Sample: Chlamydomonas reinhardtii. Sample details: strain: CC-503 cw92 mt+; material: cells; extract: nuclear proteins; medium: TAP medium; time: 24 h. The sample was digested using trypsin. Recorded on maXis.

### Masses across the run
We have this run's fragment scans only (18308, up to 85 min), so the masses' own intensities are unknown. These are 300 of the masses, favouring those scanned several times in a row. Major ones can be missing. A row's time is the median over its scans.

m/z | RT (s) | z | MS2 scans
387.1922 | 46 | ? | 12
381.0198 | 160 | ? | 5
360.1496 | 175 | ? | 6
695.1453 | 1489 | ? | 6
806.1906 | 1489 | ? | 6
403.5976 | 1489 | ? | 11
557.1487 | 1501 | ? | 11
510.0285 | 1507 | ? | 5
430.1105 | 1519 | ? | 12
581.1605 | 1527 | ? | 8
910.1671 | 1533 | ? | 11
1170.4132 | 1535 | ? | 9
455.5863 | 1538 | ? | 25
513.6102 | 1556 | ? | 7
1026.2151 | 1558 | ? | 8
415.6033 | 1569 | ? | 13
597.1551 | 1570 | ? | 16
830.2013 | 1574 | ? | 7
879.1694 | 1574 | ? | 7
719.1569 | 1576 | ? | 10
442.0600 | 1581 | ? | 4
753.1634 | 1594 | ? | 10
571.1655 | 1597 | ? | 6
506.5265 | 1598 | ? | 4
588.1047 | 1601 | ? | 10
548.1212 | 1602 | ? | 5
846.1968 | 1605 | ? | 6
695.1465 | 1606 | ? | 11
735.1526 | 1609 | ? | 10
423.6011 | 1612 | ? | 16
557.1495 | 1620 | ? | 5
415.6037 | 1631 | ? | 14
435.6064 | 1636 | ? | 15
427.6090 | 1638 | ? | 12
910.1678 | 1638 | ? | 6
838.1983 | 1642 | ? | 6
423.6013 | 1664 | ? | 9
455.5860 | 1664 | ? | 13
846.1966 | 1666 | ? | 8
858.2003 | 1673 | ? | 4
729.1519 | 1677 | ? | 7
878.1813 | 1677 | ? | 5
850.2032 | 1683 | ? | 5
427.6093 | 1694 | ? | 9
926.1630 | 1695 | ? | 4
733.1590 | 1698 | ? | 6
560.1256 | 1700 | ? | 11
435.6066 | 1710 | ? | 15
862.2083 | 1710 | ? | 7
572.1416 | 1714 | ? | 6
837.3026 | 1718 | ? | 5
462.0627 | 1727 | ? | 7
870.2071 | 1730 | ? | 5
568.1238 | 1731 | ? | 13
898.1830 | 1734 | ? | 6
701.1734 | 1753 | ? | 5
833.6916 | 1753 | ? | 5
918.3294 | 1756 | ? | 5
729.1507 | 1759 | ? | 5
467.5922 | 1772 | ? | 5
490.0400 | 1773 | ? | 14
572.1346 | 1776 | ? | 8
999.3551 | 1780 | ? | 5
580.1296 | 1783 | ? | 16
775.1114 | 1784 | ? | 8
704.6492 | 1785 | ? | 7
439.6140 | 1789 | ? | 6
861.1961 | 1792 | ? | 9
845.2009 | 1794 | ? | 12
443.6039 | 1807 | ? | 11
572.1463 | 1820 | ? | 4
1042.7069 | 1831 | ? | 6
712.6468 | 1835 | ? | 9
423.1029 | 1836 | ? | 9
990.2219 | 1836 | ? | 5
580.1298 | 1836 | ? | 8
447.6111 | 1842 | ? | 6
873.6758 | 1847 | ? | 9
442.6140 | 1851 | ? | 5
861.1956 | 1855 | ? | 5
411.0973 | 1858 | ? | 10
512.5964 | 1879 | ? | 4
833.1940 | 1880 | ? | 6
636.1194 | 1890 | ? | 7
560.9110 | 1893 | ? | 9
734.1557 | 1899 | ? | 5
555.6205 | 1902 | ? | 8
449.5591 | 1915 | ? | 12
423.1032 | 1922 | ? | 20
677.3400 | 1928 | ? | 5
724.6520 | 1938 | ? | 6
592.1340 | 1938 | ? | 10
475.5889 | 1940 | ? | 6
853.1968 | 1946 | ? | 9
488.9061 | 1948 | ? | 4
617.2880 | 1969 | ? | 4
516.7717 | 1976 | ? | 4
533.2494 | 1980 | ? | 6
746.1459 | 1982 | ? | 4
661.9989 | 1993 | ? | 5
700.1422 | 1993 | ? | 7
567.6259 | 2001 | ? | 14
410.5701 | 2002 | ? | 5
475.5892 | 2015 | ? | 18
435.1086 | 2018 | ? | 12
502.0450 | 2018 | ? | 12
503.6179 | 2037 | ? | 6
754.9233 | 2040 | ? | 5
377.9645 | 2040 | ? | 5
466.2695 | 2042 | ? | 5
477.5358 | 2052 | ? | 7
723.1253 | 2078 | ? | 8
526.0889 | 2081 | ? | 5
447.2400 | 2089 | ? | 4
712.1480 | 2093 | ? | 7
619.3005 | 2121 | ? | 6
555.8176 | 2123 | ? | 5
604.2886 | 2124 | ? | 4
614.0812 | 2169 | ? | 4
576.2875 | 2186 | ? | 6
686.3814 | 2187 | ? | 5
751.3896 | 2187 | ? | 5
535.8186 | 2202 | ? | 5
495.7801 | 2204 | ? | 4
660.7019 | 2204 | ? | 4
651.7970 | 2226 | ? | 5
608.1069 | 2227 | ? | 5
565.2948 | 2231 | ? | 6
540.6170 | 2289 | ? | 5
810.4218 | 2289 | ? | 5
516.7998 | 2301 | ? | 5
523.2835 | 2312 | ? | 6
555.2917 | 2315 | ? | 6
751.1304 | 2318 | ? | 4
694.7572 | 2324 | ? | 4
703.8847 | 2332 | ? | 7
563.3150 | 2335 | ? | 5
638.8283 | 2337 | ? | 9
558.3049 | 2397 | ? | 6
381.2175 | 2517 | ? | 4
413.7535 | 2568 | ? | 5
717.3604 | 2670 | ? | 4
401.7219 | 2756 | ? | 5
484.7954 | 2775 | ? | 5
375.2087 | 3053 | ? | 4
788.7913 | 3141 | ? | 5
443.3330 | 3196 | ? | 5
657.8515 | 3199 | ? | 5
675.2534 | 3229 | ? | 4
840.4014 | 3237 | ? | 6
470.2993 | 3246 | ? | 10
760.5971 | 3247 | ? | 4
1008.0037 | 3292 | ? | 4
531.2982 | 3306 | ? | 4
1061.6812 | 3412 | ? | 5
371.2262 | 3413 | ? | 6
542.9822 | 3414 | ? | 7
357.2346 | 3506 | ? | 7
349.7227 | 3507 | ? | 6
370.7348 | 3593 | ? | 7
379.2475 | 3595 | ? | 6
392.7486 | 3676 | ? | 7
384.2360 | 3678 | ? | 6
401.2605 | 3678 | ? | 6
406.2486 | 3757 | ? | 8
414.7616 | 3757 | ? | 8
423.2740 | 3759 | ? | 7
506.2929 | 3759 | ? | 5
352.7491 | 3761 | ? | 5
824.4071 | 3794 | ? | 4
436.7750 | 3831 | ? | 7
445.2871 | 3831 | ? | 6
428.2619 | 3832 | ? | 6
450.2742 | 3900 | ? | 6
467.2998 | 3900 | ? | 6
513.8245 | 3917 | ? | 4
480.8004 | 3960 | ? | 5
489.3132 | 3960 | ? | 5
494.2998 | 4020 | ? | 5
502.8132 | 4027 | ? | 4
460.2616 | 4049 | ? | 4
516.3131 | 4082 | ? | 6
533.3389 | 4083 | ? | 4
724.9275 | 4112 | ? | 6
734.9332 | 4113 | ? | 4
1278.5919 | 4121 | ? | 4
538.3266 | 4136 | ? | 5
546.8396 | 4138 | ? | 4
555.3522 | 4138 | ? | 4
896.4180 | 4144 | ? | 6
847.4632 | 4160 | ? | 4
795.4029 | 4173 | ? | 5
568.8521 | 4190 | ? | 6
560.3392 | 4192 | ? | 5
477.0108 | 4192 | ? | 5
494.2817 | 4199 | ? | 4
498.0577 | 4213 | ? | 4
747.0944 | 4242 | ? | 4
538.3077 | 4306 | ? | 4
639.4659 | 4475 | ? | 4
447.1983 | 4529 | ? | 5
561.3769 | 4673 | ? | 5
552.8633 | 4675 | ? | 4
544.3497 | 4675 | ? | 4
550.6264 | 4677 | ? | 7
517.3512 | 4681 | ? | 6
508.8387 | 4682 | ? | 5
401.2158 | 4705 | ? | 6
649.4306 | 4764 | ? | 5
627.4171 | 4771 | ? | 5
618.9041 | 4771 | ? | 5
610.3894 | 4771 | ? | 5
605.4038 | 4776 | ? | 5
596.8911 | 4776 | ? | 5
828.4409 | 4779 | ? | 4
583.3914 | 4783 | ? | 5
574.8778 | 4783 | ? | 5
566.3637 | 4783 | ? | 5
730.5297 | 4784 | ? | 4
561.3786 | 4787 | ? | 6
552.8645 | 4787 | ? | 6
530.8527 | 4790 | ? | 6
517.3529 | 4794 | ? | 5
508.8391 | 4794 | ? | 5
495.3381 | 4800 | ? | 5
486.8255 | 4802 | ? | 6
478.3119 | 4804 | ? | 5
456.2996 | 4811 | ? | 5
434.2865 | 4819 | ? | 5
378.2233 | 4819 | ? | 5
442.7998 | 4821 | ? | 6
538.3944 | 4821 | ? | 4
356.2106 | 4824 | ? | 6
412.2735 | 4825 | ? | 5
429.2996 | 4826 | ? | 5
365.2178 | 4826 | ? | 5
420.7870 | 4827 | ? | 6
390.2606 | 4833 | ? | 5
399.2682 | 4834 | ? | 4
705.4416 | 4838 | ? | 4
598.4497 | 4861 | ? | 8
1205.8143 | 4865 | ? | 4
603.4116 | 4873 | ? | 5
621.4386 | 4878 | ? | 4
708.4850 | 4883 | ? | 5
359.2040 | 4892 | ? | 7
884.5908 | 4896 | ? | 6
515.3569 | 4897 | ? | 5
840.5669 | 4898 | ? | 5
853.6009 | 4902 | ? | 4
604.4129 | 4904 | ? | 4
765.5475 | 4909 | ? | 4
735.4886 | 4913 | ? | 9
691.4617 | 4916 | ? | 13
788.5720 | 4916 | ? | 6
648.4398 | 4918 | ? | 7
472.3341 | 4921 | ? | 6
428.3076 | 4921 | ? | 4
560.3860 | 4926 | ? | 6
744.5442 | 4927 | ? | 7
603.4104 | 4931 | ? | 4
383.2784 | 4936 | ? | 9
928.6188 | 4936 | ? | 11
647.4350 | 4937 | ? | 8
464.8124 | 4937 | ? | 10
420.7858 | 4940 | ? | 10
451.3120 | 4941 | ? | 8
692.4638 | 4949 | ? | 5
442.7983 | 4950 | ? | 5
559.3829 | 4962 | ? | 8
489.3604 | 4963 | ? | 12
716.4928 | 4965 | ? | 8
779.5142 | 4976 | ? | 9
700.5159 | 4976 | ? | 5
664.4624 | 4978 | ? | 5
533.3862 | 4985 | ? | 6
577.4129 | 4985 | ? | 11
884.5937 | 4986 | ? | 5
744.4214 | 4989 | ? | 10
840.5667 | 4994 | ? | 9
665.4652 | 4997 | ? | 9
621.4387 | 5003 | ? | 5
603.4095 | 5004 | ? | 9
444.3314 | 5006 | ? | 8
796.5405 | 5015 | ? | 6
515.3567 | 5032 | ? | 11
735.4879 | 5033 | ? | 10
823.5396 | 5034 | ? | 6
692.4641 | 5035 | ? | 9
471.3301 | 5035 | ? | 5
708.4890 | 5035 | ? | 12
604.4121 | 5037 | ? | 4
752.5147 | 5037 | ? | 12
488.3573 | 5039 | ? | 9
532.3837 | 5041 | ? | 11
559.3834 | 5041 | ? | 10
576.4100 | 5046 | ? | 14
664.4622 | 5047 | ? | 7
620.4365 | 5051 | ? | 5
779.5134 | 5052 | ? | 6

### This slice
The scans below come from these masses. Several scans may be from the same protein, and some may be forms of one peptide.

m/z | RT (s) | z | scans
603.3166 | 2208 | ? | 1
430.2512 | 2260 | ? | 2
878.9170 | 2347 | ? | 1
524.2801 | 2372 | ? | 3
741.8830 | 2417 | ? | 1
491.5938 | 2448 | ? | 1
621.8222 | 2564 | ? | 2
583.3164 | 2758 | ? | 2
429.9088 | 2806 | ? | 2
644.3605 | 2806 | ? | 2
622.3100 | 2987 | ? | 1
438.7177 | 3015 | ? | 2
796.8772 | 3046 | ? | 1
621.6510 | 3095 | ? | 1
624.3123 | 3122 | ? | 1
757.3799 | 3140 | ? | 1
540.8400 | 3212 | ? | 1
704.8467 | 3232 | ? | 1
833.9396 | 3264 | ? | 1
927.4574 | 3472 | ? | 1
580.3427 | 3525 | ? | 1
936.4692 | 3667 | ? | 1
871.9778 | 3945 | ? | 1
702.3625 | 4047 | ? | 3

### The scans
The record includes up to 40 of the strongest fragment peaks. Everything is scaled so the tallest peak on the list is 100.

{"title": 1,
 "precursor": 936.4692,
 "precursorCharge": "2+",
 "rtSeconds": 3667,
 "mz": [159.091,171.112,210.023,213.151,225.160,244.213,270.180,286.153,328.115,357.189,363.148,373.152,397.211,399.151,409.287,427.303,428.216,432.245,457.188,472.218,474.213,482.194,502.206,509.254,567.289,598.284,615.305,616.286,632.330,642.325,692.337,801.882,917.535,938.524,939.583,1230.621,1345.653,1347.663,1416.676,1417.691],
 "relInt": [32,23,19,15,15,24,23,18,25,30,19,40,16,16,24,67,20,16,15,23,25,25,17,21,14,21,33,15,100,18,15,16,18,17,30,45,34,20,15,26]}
Top hit: VAVWADPDDATLSVDVAK (highly likely, 90%)
Annotated peaks: {"159.091": "imm(W)", "171.112": "b2", "270.180": "b3", "328.115": "internal DPD", "357.189": "internal AVW", "373.152": "internal WAD", "399.151": "internal ADPD", "432.245": "y4", "472.218": "internal VWAD", "567.289": "y11++", "642.325": "b6", "801.882": "y15++", "1230.621": "y12", "1345.653": "y13", "1416.676": "y14"}

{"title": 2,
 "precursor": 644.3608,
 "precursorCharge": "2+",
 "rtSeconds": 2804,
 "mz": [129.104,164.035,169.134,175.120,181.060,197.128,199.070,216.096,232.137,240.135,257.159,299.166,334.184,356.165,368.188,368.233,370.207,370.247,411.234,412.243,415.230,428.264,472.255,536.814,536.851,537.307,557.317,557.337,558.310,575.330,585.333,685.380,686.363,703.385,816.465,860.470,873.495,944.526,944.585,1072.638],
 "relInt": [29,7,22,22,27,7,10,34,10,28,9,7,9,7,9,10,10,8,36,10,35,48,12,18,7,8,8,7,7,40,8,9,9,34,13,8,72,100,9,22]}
Top hit: SQKAGLQFPVGR (almost certain, 99%)
Annotated peaks: {"169.134": "internal PV-CO", "175.120": "y1", "197.128": "internal PV", "199.070": "b2-NH3", "216.096": "b2", "232.137": "y2", "257.159": "internal QK", "370.207": "internal AGLQ", "370.247": "internal KAGL", "411.234": "y4-NH3", "415.230": "b4", "428.264": "y4", "472.255": "b5", "536.814": "y10++", "557.317": "b11++", "557.337": "a6", "558.310": "y5-NH3", "575.330": "y5", "585.333": "b6", "686.363": "y6-NH3", "703.385": "y6", "816.465": "y7", "860.470": "b8", "873.495": "y8", "944.526": "y9", "1072.638": "y10"}

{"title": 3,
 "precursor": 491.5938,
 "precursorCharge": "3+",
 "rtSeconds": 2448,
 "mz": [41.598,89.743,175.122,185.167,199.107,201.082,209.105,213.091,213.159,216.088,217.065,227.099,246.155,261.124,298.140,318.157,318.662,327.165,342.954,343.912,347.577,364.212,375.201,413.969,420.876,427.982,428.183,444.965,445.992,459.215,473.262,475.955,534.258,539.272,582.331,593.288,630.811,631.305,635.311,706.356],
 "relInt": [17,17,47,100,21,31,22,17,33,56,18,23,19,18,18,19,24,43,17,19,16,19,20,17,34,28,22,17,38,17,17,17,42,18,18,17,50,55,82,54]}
Top hit: VLPEAEKAPYEAR (almost certain, 99%)
Annotated peaks: {"175.122": "y1", "185.167": "a2", "213.159": "b2", "246.155": "y2", "261.124": "y4-NH3++", "298.140": "internal PEA", "318.157": "y5++", "375.201": "y3", "420.876": "y11+++", "630.811": "y11++", "635.311": "y5", "706.356": "y6"}

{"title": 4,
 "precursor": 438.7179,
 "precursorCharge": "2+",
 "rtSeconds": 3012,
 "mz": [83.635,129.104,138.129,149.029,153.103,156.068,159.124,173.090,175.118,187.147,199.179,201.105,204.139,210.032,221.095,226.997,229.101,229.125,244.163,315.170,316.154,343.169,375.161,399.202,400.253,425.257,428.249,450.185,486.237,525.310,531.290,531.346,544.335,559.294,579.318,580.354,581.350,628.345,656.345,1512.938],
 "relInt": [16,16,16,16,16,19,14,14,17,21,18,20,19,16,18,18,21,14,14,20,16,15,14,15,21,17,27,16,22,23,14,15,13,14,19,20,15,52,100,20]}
Top hit: KEGLPMMA (highly likely, 90%)
Annotated peaks: {"221.095": "y2", "315.170": "b3", "400.253": "a4", "428.249": "b4", "525.310": "b5", "656.345": "b6"}

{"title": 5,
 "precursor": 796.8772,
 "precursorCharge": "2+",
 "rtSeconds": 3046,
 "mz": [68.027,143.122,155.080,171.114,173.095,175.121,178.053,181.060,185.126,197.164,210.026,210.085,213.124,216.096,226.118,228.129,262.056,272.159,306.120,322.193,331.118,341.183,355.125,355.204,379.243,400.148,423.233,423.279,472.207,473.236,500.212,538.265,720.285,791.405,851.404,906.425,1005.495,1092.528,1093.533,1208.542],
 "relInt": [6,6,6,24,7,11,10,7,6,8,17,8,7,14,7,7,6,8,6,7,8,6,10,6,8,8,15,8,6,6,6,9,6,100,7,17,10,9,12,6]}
Top hit: GITNDSVDPGVDTFR (almost certain, 99%)
Annotated peaks: {"155.080": "internal PG", "171.114": "b2", "175.121": "y1", "216.096": "internal TN", "272.159": "b3", "322.193": "y2", "423.233": "y3", "538.265": "y4", "791.405": "y7", "906.425": "y8", "1005.495": "y9", "1092.528": "y10", "1093.533": "y10 M+1"}

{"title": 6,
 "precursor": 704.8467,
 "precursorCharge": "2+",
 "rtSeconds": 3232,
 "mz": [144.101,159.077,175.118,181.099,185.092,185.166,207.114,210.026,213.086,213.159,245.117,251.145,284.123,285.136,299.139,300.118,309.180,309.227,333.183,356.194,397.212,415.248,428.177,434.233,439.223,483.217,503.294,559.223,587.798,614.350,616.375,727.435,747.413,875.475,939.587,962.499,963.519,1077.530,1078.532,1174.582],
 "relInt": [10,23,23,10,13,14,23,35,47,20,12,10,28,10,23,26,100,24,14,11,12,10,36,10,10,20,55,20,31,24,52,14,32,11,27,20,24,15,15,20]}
Top hit: FSPDSQMLAVASR (almost certain, 99%)
Annotated peaks: {"175.118": "y1", "207.114": "a2", "300.118": "internal SPD", "333.183": "y3", "428.177": "internal PDSQ", "503.294": "y5", "587.798": "y11++", "616.375": "y6", "747.413": "y7", "875.475": "y8", "962.499": "y9", "1077.530": "y10", "1078.532": "y10 M+1", "1174.582": "y11"}

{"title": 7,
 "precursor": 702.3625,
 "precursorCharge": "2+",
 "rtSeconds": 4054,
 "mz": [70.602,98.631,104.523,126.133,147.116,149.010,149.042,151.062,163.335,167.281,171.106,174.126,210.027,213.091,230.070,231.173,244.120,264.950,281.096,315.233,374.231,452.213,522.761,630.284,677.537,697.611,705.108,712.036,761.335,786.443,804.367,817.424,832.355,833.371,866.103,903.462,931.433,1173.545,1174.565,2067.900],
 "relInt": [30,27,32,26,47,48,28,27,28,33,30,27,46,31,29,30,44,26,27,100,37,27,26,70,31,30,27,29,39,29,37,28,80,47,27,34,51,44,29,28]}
Top hit: RGDATEMAVIELV (almost certain, 99%)
Annotated peaks: {"231.173": "y2", "522.761": "b10++", "630.284": "b6", "761.335": "b7", "804.367": "a8", "832.355": "b8", "931.433": "b9", "1173.545": "b11"}

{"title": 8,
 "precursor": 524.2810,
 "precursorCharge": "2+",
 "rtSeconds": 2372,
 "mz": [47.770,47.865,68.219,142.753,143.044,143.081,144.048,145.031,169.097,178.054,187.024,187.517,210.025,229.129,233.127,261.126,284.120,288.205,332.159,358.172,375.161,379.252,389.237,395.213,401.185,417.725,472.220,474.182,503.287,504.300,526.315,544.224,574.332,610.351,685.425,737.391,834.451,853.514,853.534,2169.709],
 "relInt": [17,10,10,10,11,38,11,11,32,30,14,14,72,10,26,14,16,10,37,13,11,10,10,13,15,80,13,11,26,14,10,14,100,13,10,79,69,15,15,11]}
Top hit: AAAPYASAVAR (almost certain, 99%)
Annotated peaks: {"143.081": "b2", "169.097": "internal AP", "229.129": "y2-NH3", "332.159": "internal APY", "417.725": "y8++", "503.287": "y5", "574.332": "y6", "737.391": "y7", "834.451": "y8"}

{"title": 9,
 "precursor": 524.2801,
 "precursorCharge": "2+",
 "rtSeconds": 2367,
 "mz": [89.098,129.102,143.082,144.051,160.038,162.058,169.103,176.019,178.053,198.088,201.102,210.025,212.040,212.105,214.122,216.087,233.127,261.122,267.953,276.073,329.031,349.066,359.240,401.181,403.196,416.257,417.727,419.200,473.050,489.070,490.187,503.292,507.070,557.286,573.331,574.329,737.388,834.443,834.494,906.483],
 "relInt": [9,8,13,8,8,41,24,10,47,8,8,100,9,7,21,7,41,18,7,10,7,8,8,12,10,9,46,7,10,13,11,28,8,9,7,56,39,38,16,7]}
Same precursor as scan 8 and at about the same time. Recurring here: scan 8's b2, y5, y6, y7, y8 and y8++.
Top hit: AAAPYASAVAR (almost certain, 99%)
Annotated peaks: {"143.082": "b2", "214.122": "b3", "403.196": "internal AAPY", "416.257": "y4", "417.727": "y8++", "503.292": "y5", "574.329": "y6", "737.388": "y7", "834.443": "y8"}

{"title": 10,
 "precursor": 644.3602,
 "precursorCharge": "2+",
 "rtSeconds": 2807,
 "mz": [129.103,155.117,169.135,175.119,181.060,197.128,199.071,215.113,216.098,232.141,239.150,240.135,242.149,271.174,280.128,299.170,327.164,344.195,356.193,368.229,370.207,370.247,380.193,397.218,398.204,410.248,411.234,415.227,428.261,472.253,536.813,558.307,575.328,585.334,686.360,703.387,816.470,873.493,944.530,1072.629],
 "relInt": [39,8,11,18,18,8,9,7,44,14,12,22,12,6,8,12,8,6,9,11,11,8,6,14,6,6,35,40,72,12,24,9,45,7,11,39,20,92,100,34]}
The same precursor as scan 2 and at about the same time. The peaks in common include that scan's y4, y5, y6, y7, y8, y9, y10 and y10++.
Top hit: SQKAGLQFPVGR (almost certain, 99%)
Annotated peaks: {"169.135": "internal PV-CO", "175.119": "y1", "197.128": "internal PV", "199.071": "b2-NH3", "215.113": "y2-NH3", "216.098": "b2", "232.141": "y2", "242.149": "internal LQ", "299.170": "internal GLQ", "327.164": "b3-NH3", "344.195": "b3", "370.207": "internal AGLQ", "370.247": "internal KAGL", "397.218": "b4-H2O", "398.204": "b4-NH3", "410.248": "y4-H2O", "411.234": "y4-NH3", "415.227": "b4", "428.261": "y4", "472.253": "b5", "536.813": "y10++", "558.307": "y5-NH3", "575.328": "y5", "585.334": "b6", "686.360": "y6-NH3", "703.387": "y6", "816.470": "y7", "873.493": "y8", "944.530": "y9", "1072.629": "y10"}

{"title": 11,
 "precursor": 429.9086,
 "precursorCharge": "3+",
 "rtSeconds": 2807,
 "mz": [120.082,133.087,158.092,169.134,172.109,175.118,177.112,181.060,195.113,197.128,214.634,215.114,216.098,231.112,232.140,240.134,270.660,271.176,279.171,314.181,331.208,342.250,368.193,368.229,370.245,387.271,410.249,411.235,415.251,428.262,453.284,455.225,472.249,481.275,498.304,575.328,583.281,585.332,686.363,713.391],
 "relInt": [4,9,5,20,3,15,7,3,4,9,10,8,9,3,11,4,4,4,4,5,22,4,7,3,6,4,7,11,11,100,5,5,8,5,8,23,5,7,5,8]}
Same neutral mass as scan 10, in a different charge state and at about the same time. Recurring here: that scan's b2, b5, b6, y1, y2, y4 and y5.
Top hit: SQKAGLQFPVGR (almost certain, 99%)
Annotated peaks: {"120.082": "imm(F)", "158.092": "y1-NH3", "169.134": "internal PV-CO", "175.118": "y1", "197.128": "internal PV", "214.634": "y4++", "215.114": "y2-NH3", "216.098": "b2", "232.140": "y2", "314.181": "y3-NH3", "331.208": "y3", "370.245": "internal KAGL", "410.249": "y4-H2O", "411.235": "y4-NH3", "428.262": "y4", "455.225": "b5-NH3", "472.249": "b5", "575.328": "y5", "585.332": "b6", "686.363": "y6-NH3", "713.391": "b7"}

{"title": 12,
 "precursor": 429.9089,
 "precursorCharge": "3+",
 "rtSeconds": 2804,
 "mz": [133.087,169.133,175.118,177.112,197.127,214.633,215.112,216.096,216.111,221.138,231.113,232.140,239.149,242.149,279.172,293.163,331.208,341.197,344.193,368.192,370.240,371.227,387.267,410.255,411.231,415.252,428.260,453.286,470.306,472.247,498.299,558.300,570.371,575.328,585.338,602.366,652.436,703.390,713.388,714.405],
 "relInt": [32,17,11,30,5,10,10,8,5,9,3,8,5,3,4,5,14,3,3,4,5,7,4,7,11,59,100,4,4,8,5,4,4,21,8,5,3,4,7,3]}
Same precursor as scan 11 and at about the same time. The peaks in common include that scan's b6, b7, y1, y2, y3, y4, y4++ and y5.
Top hit: SQKAGLQFPVGR (almost certain, 99%)
Annotated peaks: {"169.133": "internal PV-CO", "175.118": "y1", "197.127": "internal PV", "214.633": "y4++", "215.112": "y2-NH3", "216.096": "b2", "232.140": "y2", "242.149": "internal LQ", "331.208": "y3", "344.193": "b3", "411.231": "y4-NH3", "428.260": "y4", "472.247": "b5", "558.300": "y5-NH3", "575.328": "y5", "585.338": "b6", "703.390": "y6", "713.388": "b7"}

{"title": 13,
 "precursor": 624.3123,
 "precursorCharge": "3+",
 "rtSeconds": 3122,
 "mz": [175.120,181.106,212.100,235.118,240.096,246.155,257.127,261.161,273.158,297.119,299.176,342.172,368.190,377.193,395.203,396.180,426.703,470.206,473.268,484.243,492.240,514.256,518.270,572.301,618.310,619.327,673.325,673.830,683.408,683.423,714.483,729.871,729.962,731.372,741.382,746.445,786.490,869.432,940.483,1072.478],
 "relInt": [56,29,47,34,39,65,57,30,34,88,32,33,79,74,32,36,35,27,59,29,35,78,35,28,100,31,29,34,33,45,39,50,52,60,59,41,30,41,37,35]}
Top hit: QQGVINSGFAQNLHMAR (almost certain, 99%)
Annotated peaks: {"175.120": "y1", "240.096": "b2-NH3", "246.155": "y2", "257.127": "b2", "297.119": "b3-NH3", "377.193": "y3", "395.203": "b4-H2O", "396.180": "b4-NH3", "426.703": "y7-NH3++", "514.256": "y4", "618.310": "precursor-H2O+++", "673.325": "y12++", "673.830": "y12++ M+1", "729.871": "y13++", "741.382": "y6", "869.432": "y7", "940.483": "y8"}

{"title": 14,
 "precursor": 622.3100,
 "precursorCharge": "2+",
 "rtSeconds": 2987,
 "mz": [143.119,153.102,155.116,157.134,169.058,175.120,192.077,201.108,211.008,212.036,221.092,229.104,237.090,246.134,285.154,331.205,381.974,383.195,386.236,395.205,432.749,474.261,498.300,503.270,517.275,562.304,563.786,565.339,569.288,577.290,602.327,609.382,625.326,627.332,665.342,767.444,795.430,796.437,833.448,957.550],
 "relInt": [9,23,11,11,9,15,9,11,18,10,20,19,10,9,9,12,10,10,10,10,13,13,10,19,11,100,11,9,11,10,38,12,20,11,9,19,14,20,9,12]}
Top hit: [Gln->pyro-Glu]-QQKKEGLPMMA (highly likely, 90%)
Annotated peaks: {"221.092": "y2", "503.270": "b9-H2O++", "625.326": "b5", "767.444": "a7", "795.430": "b7"}

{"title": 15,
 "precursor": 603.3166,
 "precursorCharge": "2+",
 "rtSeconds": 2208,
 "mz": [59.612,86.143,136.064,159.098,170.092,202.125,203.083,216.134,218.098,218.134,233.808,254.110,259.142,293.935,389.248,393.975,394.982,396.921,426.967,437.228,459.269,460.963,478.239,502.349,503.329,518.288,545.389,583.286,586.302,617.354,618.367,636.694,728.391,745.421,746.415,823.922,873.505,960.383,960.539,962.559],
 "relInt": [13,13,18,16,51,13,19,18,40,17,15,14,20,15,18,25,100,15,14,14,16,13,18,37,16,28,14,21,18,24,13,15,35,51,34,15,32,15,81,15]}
Top hit: NMSKQDLITR (almost certain, 99%)
Annotated peaks: {"218.098": "a2", "259.142": "y2-NH3", "389.248": "y3", "617.354": "y5", "728.391": "y6-NH3", "745.421": "y6", "873.505": "y7", "960.539": "y8"}

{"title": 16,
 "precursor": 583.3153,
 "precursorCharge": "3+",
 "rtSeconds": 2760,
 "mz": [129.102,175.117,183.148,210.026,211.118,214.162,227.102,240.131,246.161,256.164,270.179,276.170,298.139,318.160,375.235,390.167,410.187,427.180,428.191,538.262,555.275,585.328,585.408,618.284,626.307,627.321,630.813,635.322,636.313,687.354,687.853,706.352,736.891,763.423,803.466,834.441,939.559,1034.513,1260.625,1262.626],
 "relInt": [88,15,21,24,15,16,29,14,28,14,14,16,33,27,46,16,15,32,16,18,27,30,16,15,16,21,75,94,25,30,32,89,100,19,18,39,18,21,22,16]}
Compared with scan 3, this peptide measures about 275.16 Da heavier. The peaks in common include scan 3's y1, y2, y5, y5++, y6 and y11++.
Top hit: FKVLPEAEKAPYEAR (almost certain, 99%)
Annotated peaks: {"175.117": "y1", "227.102": "internal PE", "246.161": "y2", "276.170": "b2", "298.139": "internal PEA", "318.160": "y5++", "375.235": "b3", "390.167": "internal PYE", "427.180": "internal PEAE", "538.262": "y4", "555.275": "internal PEAEK", "618.284": "y5-NH3", "630.813": "y11++", "635.322": "y5", "687.354": "y12++", "687.853": "y12++ M+1", "706.352": "y6", "736.891": "y13++", "834.441": "y7", "1034.513": "y9", "1260.625": "y11"}

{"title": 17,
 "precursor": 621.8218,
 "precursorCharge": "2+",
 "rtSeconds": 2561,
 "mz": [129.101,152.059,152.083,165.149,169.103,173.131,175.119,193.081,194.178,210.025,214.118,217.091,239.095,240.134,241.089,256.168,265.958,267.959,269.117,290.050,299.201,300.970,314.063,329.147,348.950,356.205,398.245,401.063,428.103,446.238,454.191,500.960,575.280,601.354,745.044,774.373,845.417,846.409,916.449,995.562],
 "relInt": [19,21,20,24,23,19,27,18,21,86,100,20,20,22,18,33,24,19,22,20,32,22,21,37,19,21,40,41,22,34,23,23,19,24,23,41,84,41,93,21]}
Top hit: AAALAAAQEAAER (almost certain, 99%)
Annotated peaks: {"175.119": "y1", "214.118": "b3", "256.168": "internal AAL", "329.147": "internal AQE", "398.245": "b5", "446.238": "y4", "575.280": "y5", "774.373": "y7", "845.417": "y8", "916.449": "y9"}

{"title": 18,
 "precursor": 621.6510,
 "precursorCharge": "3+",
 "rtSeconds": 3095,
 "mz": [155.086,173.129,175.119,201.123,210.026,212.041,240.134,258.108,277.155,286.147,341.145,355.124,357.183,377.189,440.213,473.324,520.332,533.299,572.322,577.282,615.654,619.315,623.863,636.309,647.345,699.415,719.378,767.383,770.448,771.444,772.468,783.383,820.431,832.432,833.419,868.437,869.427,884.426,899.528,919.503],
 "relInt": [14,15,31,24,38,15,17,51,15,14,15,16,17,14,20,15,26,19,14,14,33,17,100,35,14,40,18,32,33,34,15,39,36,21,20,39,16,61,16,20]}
Top hit: QADGYQMSLVAPEKGLR (highly likely, 90%)
Annotated peaks: {"175.119": "y1", "355.124": "b4-NH3", "473.324": "y4", "615.654": "precursor-H2O+++", "699.415": "y6", "770.448": "y7", "832.432": "y15++"}

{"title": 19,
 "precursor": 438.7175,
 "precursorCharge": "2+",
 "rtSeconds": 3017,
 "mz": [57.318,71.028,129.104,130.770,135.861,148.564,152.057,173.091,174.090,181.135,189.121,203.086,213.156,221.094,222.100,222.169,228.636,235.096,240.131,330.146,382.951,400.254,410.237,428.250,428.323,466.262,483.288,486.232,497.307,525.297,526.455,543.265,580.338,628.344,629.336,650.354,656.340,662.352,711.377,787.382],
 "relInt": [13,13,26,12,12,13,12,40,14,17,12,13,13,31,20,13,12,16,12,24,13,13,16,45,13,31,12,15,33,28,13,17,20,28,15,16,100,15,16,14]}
The same precursor as scan 4 and at about the same time. Shared peaks include that scan's b4, b5, b6 and y2.
Top hit: KEGLPMMA (highly likely, 95%)
Annotated peaks: {"203.086": "y2-H2O", "221.094": "y2", "240.131": "b2-H2O", "400.254": "a4", "410.237": "b4-H2O", "428.250": "b4", "497.307": "a5", "525.297": "b5", "628.344": "a6", "656.340": "b6", "787.382": "b7"}

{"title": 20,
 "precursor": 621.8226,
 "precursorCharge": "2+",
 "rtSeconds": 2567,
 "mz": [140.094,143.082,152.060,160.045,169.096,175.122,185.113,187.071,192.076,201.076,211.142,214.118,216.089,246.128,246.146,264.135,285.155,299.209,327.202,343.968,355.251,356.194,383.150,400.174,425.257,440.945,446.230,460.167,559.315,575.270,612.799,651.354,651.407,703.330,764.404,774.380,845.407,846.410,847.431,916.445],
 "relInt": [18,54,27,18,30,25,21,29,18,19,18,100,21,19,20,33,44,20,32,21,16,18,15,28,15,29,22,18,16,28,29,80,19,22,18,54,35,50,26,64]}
The same precursor as scan 17 and at about the same time. The peaks in common include that scan's b3, y1, y4, y5, y7, y8 and y9.
Top hit: AAALAAAQEAAER (almost certain, 99%)
Annotated peaks: {"143.082": "b2", "175.122": "y1", "214.118": "b3", "299.209": "a4", "327.202": "b4", "446.230": "y4", "575.270": "y5", "651.354": "b8-NH3", "703.330": "y6", "774.380": "y7", "845.407": "y8", "916.445": "y9"}

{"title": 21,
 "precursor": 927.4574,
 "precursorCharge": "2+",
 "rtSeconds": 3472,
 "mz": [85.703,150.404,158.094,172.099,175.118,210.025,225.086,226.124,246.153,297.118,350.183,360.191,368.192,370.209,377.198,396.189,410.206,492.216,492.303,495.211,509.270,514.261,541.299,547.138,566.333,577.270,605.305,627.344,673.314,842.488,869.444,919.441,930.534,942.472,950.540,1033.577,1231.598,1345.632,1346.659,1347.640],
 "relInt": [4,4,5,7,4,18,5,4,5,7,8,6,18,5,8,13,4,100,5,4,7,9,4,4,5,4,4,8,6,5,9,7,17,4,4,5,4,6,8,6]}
Compared with scan 13, this peptide measures about 17.01 Da lighter. Recurring here: scan 13's y1, y2, y3, y4, y7 and y12++.
Top hit: [Gln->pyro-Glu]-QQGVINSGFAQNLHMAR (almost certain, 99%)
Annotated peaks: {"158.094": "y1-NH3", "175.118": "y1", "246.153": "y2", "297.118": "b3", "368.192": "a4", "377.198": "y3", "396.189": "b4", "509.270": "b5", "514.261": "y4", "605.305": "b6-H2O", "627.344": "y5", "673.314": "y12++", "869.444": "y7", "1231.598": "y11", "1345.632": "y12"}

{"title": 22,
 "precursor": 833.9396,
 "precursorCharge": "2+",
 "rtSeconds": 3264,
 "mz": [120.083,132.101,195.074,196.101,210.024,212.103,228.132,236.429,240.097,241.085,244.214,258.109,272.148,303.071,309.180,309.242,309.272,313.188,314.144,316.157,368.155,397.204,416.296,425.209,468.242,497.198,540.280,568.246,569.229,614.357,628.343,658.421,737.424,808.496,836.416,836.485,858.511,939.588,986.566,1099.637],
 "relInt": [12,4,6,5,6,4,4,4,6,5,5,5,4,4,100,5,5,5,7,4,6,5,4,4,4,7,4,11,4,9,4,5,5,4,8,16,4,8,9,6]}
Top hit: [Gln->pyro-Glu]-QQQEAIQAELELKR (almost certain, 99%)
Annotated peaks: {"212.103": "a2", "240.097": "b2", "368.155": "b3", "416.296": "y3", "497.198": "b4", "658.421": "y5", "858.511": "y7", "986.566": "y8", "1099.637": "y9"}

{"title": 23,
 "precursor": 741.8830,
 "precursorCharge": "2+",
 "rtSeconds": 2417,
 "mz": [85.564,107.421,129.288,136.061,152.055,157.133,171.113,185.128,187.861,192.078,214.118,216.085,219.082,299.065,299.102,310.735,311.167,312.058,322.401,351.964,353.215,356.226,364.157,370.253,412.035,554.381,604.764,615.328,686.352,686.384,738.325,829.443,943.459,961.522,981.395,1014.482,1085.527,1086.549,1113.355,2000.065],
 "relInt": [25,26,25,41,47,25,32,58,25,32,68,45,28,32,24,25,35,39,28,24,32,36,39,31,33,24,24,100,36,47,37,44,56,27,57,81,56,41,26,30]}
Top hit: LAAAAAADAAAGPSGAAR (highly likely, 90%)
Annotated peaks: {"157.133": "a2", "185.128": "b2", "214.118": "internal AAA", "615.328": "y7", "686.352": "y8", "943.459": "y11", "1014.482": "y12", "1085.527": "y13"}

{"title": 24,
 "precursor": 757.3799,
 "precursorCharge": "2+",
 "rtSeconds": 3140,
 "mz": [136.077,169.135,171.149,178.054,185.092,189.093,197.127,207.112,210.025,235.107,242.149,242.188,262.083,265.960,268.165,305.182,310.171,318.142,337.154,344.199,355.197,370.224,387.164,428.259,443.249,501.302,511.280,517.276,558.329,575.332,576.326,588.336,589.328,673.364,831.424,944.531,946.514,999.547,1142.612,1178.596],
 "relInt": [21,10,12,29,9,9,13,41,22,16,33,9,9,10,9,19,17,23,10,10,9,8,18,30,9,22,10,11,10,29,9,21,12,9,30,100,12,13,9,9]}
Top hit: AYTSFINESPVASK (highly likely, 90%)
Annotated peaks: {"136.077": "imm(Y)", "207.112": "a2", "235.107": "b2", "268.165": "internal PVA", "305.182": "y3", "318.142": "b3-H2O", "355.197": "internal SPVA", "501.302": "y5", "588.336": "y6", "831.424": "y8", "1178.596": "y11"}

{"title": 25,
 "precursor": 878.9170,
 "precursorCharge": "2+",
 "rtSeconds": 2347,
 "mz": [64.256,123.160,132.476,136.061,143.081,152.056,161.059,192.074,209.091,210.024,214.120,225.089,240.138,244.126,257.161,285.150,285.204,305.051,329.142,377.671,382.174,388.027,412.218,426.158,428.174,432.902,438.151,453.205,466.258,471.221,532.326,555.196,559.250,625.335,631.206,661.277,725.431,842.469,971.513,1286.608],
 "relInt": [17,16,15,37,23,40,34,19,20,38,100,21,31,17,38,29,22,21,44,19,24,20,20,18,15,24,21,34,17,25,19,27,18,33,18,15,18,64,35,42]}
Top hit: AAAAADADEEPAAATAAAAK (highly likely, 90%)
Annotated peaks: {"143.081": "b2", "214.120": "b3", "257.161": "a4", "285.150": "b4", "329.142": "internal AAAD", "412.218": "internal PAAAT", "453.205": "b6-H2O", "471.221": "b6", "842.469": "y10", "971.513": "y11", "1286.608": "y14"}

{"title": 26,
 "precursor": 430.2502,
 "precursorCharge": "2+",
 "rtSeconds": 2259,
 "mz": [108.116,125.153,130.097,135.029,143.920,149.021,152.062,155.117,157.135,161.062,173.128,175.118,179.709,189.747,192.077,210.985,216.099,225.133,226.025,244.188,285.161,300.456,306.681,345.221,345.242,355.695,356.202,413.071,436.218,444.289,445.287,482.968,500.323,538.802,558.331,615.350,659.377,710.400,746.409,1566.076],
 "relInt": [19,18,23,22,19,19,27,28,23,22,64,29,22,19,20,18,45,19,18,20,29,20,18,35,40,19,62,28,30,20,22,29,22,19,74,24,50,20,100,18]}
Top hit: LSTNVAVR (almost certain, 99%)
Annotated peaks: {"173.128": "a2", "175.118": "y1", "345.221": "y3", "444.289": "y4", "558.331": "y5", "659.377": "y6", "746.409": "y7"}

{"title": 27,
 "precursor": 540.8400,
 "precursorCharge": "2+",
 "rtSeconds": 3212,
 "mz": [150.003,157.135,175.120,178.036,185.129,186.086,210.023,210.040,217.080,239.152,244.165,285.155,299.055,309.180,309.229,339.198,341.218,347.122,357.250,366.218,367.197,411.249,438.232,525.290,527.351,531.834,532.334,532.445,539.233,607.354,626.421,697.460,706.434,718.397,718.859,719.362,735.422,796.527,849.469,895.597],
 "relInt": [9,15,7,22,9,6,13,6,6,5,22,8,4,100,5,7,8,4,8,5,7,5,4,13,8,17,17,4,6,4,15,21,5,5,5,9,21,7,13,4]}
Top hit: QGVVAVAVLPK (almost certain, 99%)
Annotated peaks: {"186.086": "b2", "244.165": "y2", "285.155": "b3", "341.218": "internal VAVA", "357.250": "y3", "366.218": "b4-H2O", "367.197": "b4-NH3", "438.232": "b5-NH3", "527.351": "y5", "531.834": "precursor-H2O++", "532.334": "precursor-NH3++", "607.354": "b7-H2O", "626.421": "y6", "697.460": "y7", "796.527": "y8", "895.597": "y9"}

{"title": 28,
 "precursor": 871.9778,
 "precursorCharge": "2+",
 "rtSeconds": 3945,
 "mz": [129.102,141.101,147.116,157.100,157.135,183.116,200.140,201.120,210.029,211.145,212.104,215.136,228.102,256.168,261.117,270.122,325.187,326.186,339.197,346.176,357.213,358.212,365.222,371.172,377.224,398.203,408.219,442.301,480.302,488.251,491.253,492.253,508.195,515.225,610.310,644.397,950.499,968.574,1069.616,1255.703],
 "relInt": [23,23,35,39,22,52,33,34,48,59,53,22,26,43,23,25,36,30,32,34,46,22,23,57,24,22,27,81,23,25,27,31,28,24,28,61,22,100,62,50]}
Top hit: GVVTMWTPNITTPVVK (almost certain, 99%)
Annotated peaks: {"129.102": "a2", "147.116": "y1", "157.100": "b2", "212.104": "internal PN", "256.168": "b3", "325.187": "internal PNI", "339.197": "b4-H2O", "357.213": "b4", "442.301": "y4", "488.251": "b5", "644.397": "y6", "968.574": "y9", "1069.616": "y10", "1255.703": "y11"}

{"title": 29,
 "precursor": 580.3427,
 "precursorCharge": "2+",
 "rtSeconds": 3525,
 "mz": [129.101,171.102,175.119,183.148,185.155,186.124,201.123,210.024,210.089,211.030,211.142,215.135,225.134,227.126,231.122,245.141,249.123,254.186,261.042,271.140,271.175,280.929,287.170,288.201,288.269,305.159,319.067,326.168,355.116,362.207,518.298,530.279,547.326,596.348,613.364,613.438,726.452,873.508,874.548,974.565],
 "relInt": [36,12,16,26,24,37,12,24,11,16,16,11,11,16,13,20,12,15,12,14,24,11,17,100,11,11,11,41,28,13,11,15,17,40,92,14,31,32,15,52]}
Top hit: GKTFLPLDLR (almost certain, 99%)
Annotated peaks: {"175.119": "y1", "183.148": "internal LP-CO", "186.124": "b2", "211.142": "internal LP", "249.123": "internal TF", "271.175": "y2-NH3", "287.170": "b3", "288.201": "y2", "326.168": "internal PLD", "362.207": "internal TFL", "547.326": "b5", "596.348": "y5-NH3", "613.364": "y5", "726.452": "y6", "873.508": "y7", "974.565": "y8"}

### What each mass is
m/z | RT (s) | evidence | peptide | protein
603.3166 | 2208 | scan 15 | NMSKQDLITR | Uncharacterized protein (A8HNX3)
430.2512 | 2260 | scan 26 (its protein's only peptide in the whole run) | LSTNVAVR | 40S ribosomal protein S8 (A8HVQ1) (rests on one peptide)
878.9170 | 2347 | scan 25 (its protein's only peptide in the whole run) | AAAAADADEEPAAATAAAAK | Thymocyte nuclear protein 1 (A8JGL4) (rests on one peptide)
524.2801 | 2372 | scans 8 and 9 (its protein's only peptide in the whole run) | AAAPYASAVAR | Chromo domain-containing protein (A0A2K3DNY0) (rests on one peptide)
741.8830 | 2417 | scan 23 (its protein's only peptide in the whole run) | LAAAAAADAAAGPSGAAR | Uncharacterized protein (A0A2K3DXM4) (rests on one peptide)
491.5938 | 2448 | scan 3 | VLPEAEKAPYEAR | HMG box domain-containing protein (A0A2K3CP12)
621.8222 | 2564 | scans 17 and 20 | AAALAAAQEAAER | PWI domain-containing protein (A0A2K3CV89)
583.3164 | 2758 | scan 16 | FKVLPEAEKAPYEAR | HMG box domain-containing protein (A0A2K3CP12)
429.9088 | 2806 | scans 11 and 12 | SQKAGLQFPVGR | Histone H2A (A8HRZ9)
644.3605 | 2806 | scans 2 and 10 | SQKAGLQFPVGR | Histone H2A (A8HRZ9)
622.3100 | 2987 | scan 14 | [Gln->pyro-Glu]-QQKKEGLPMMA | Histone H2A (A8HRZ9)
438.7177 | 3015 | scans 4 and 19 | KEGLPMMA | Histone H2A (A8HRZ9)
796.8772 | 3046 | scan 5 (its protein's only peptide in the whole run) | GITNDSVDPGVDTFR | Uncharacterized protein (A8J7U7) (rests on one peptide)
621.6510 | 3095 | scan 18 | QADGYQMSLVAPEKGLR | Dynamin-related GTPase (A0A2K3E0G2)
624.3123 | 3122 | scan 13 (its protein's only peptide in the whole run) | QQGVINSGFAQNLHMAR | C1q domain-containing protein (A0A2K3E3H6) (rests on one peptide)
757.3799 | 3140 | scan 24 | AYTSFINESPVASK | Dynamin-related GTPase (A0A2K3E0G2)
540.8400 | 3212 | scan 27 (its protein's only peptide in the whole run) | QGVVAVAVLPK | Uncharacterized protein (A0A2K3CW85) (rests on one peptide)
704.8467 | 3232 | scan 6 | FSPDSQMLAVASR | Uncharacterized protein (A0A2K3DMD4)
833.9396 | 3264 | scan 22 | [Gln->pyro-Glu]-QQQEAIQAELELKR | PWI domain-containing protein (A0A2K3CV89)
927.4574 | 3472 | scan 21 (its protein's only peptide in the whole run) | [Gln->pyro-Glu]-QQGVINSGFAQNLHMAR | C1q domain-containing protein (A0A2K3E3H6) (rests on one peptide)
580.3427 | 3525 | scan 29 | GKTFLPLDLR | Uncharacterized protein (A8HNX3)
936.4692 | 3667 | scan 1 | VAVWADPDDATLSVDVAK | Uncharacterized protein (A0A2K3DMD4)
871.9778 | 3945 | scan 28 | GVVTMWTPNITTPVVK | BING4 C-terminal domain-containing protein (A8IJG8)
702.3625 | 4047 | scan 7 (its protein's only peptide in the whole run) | RGDATEMAVIELV | Large ribosomal subunit protein bL17c (A8I3M4) (rests on one peptide)

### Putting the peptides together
- Scans 1 and 6: 2 peptides of Uncharacterized protein (CHLRE_06g255950v5, A0A2K3DMD4). These scans cover residues 181-198 and 573-585 of its 647 residues.
- Scans 2, 4, 10, 11, 12, 14 and 19: 3 peptides of Histone H2A (CHLRE_13g567700v5, A8HRZ9). These scans cover residues 33-44 and 134-144 of its 144 residues.
- Scans 3 and 16: 2 peptides of HMG box domain-containing protein (CHLRE_17g702650v5, A0A2K3CP12). These scans cover residues 290-304 of its 403 residues.
- Scans 15 and 29: 2 peptides of Uncharacterized protein (CHLRE_14g617900v5, A8HNX3). These scans cover residues 11-20 and 82-91 of its 130 residues.
- Scans 17, 20 and 22: 2 peptides of PWI domain-containing protein (CHLRE_16g678050v5, A0A2K3CV89). These scans cover residues 141-154 and 162-174 of its 529 residues.
- Scans 18 and 24: 2 peptides of Dynamin-related GTPase (CHLRE_02g079550v5, A0A2K3E0G2). These scans cover residues 57-70 and 105-121 of its 868 residues.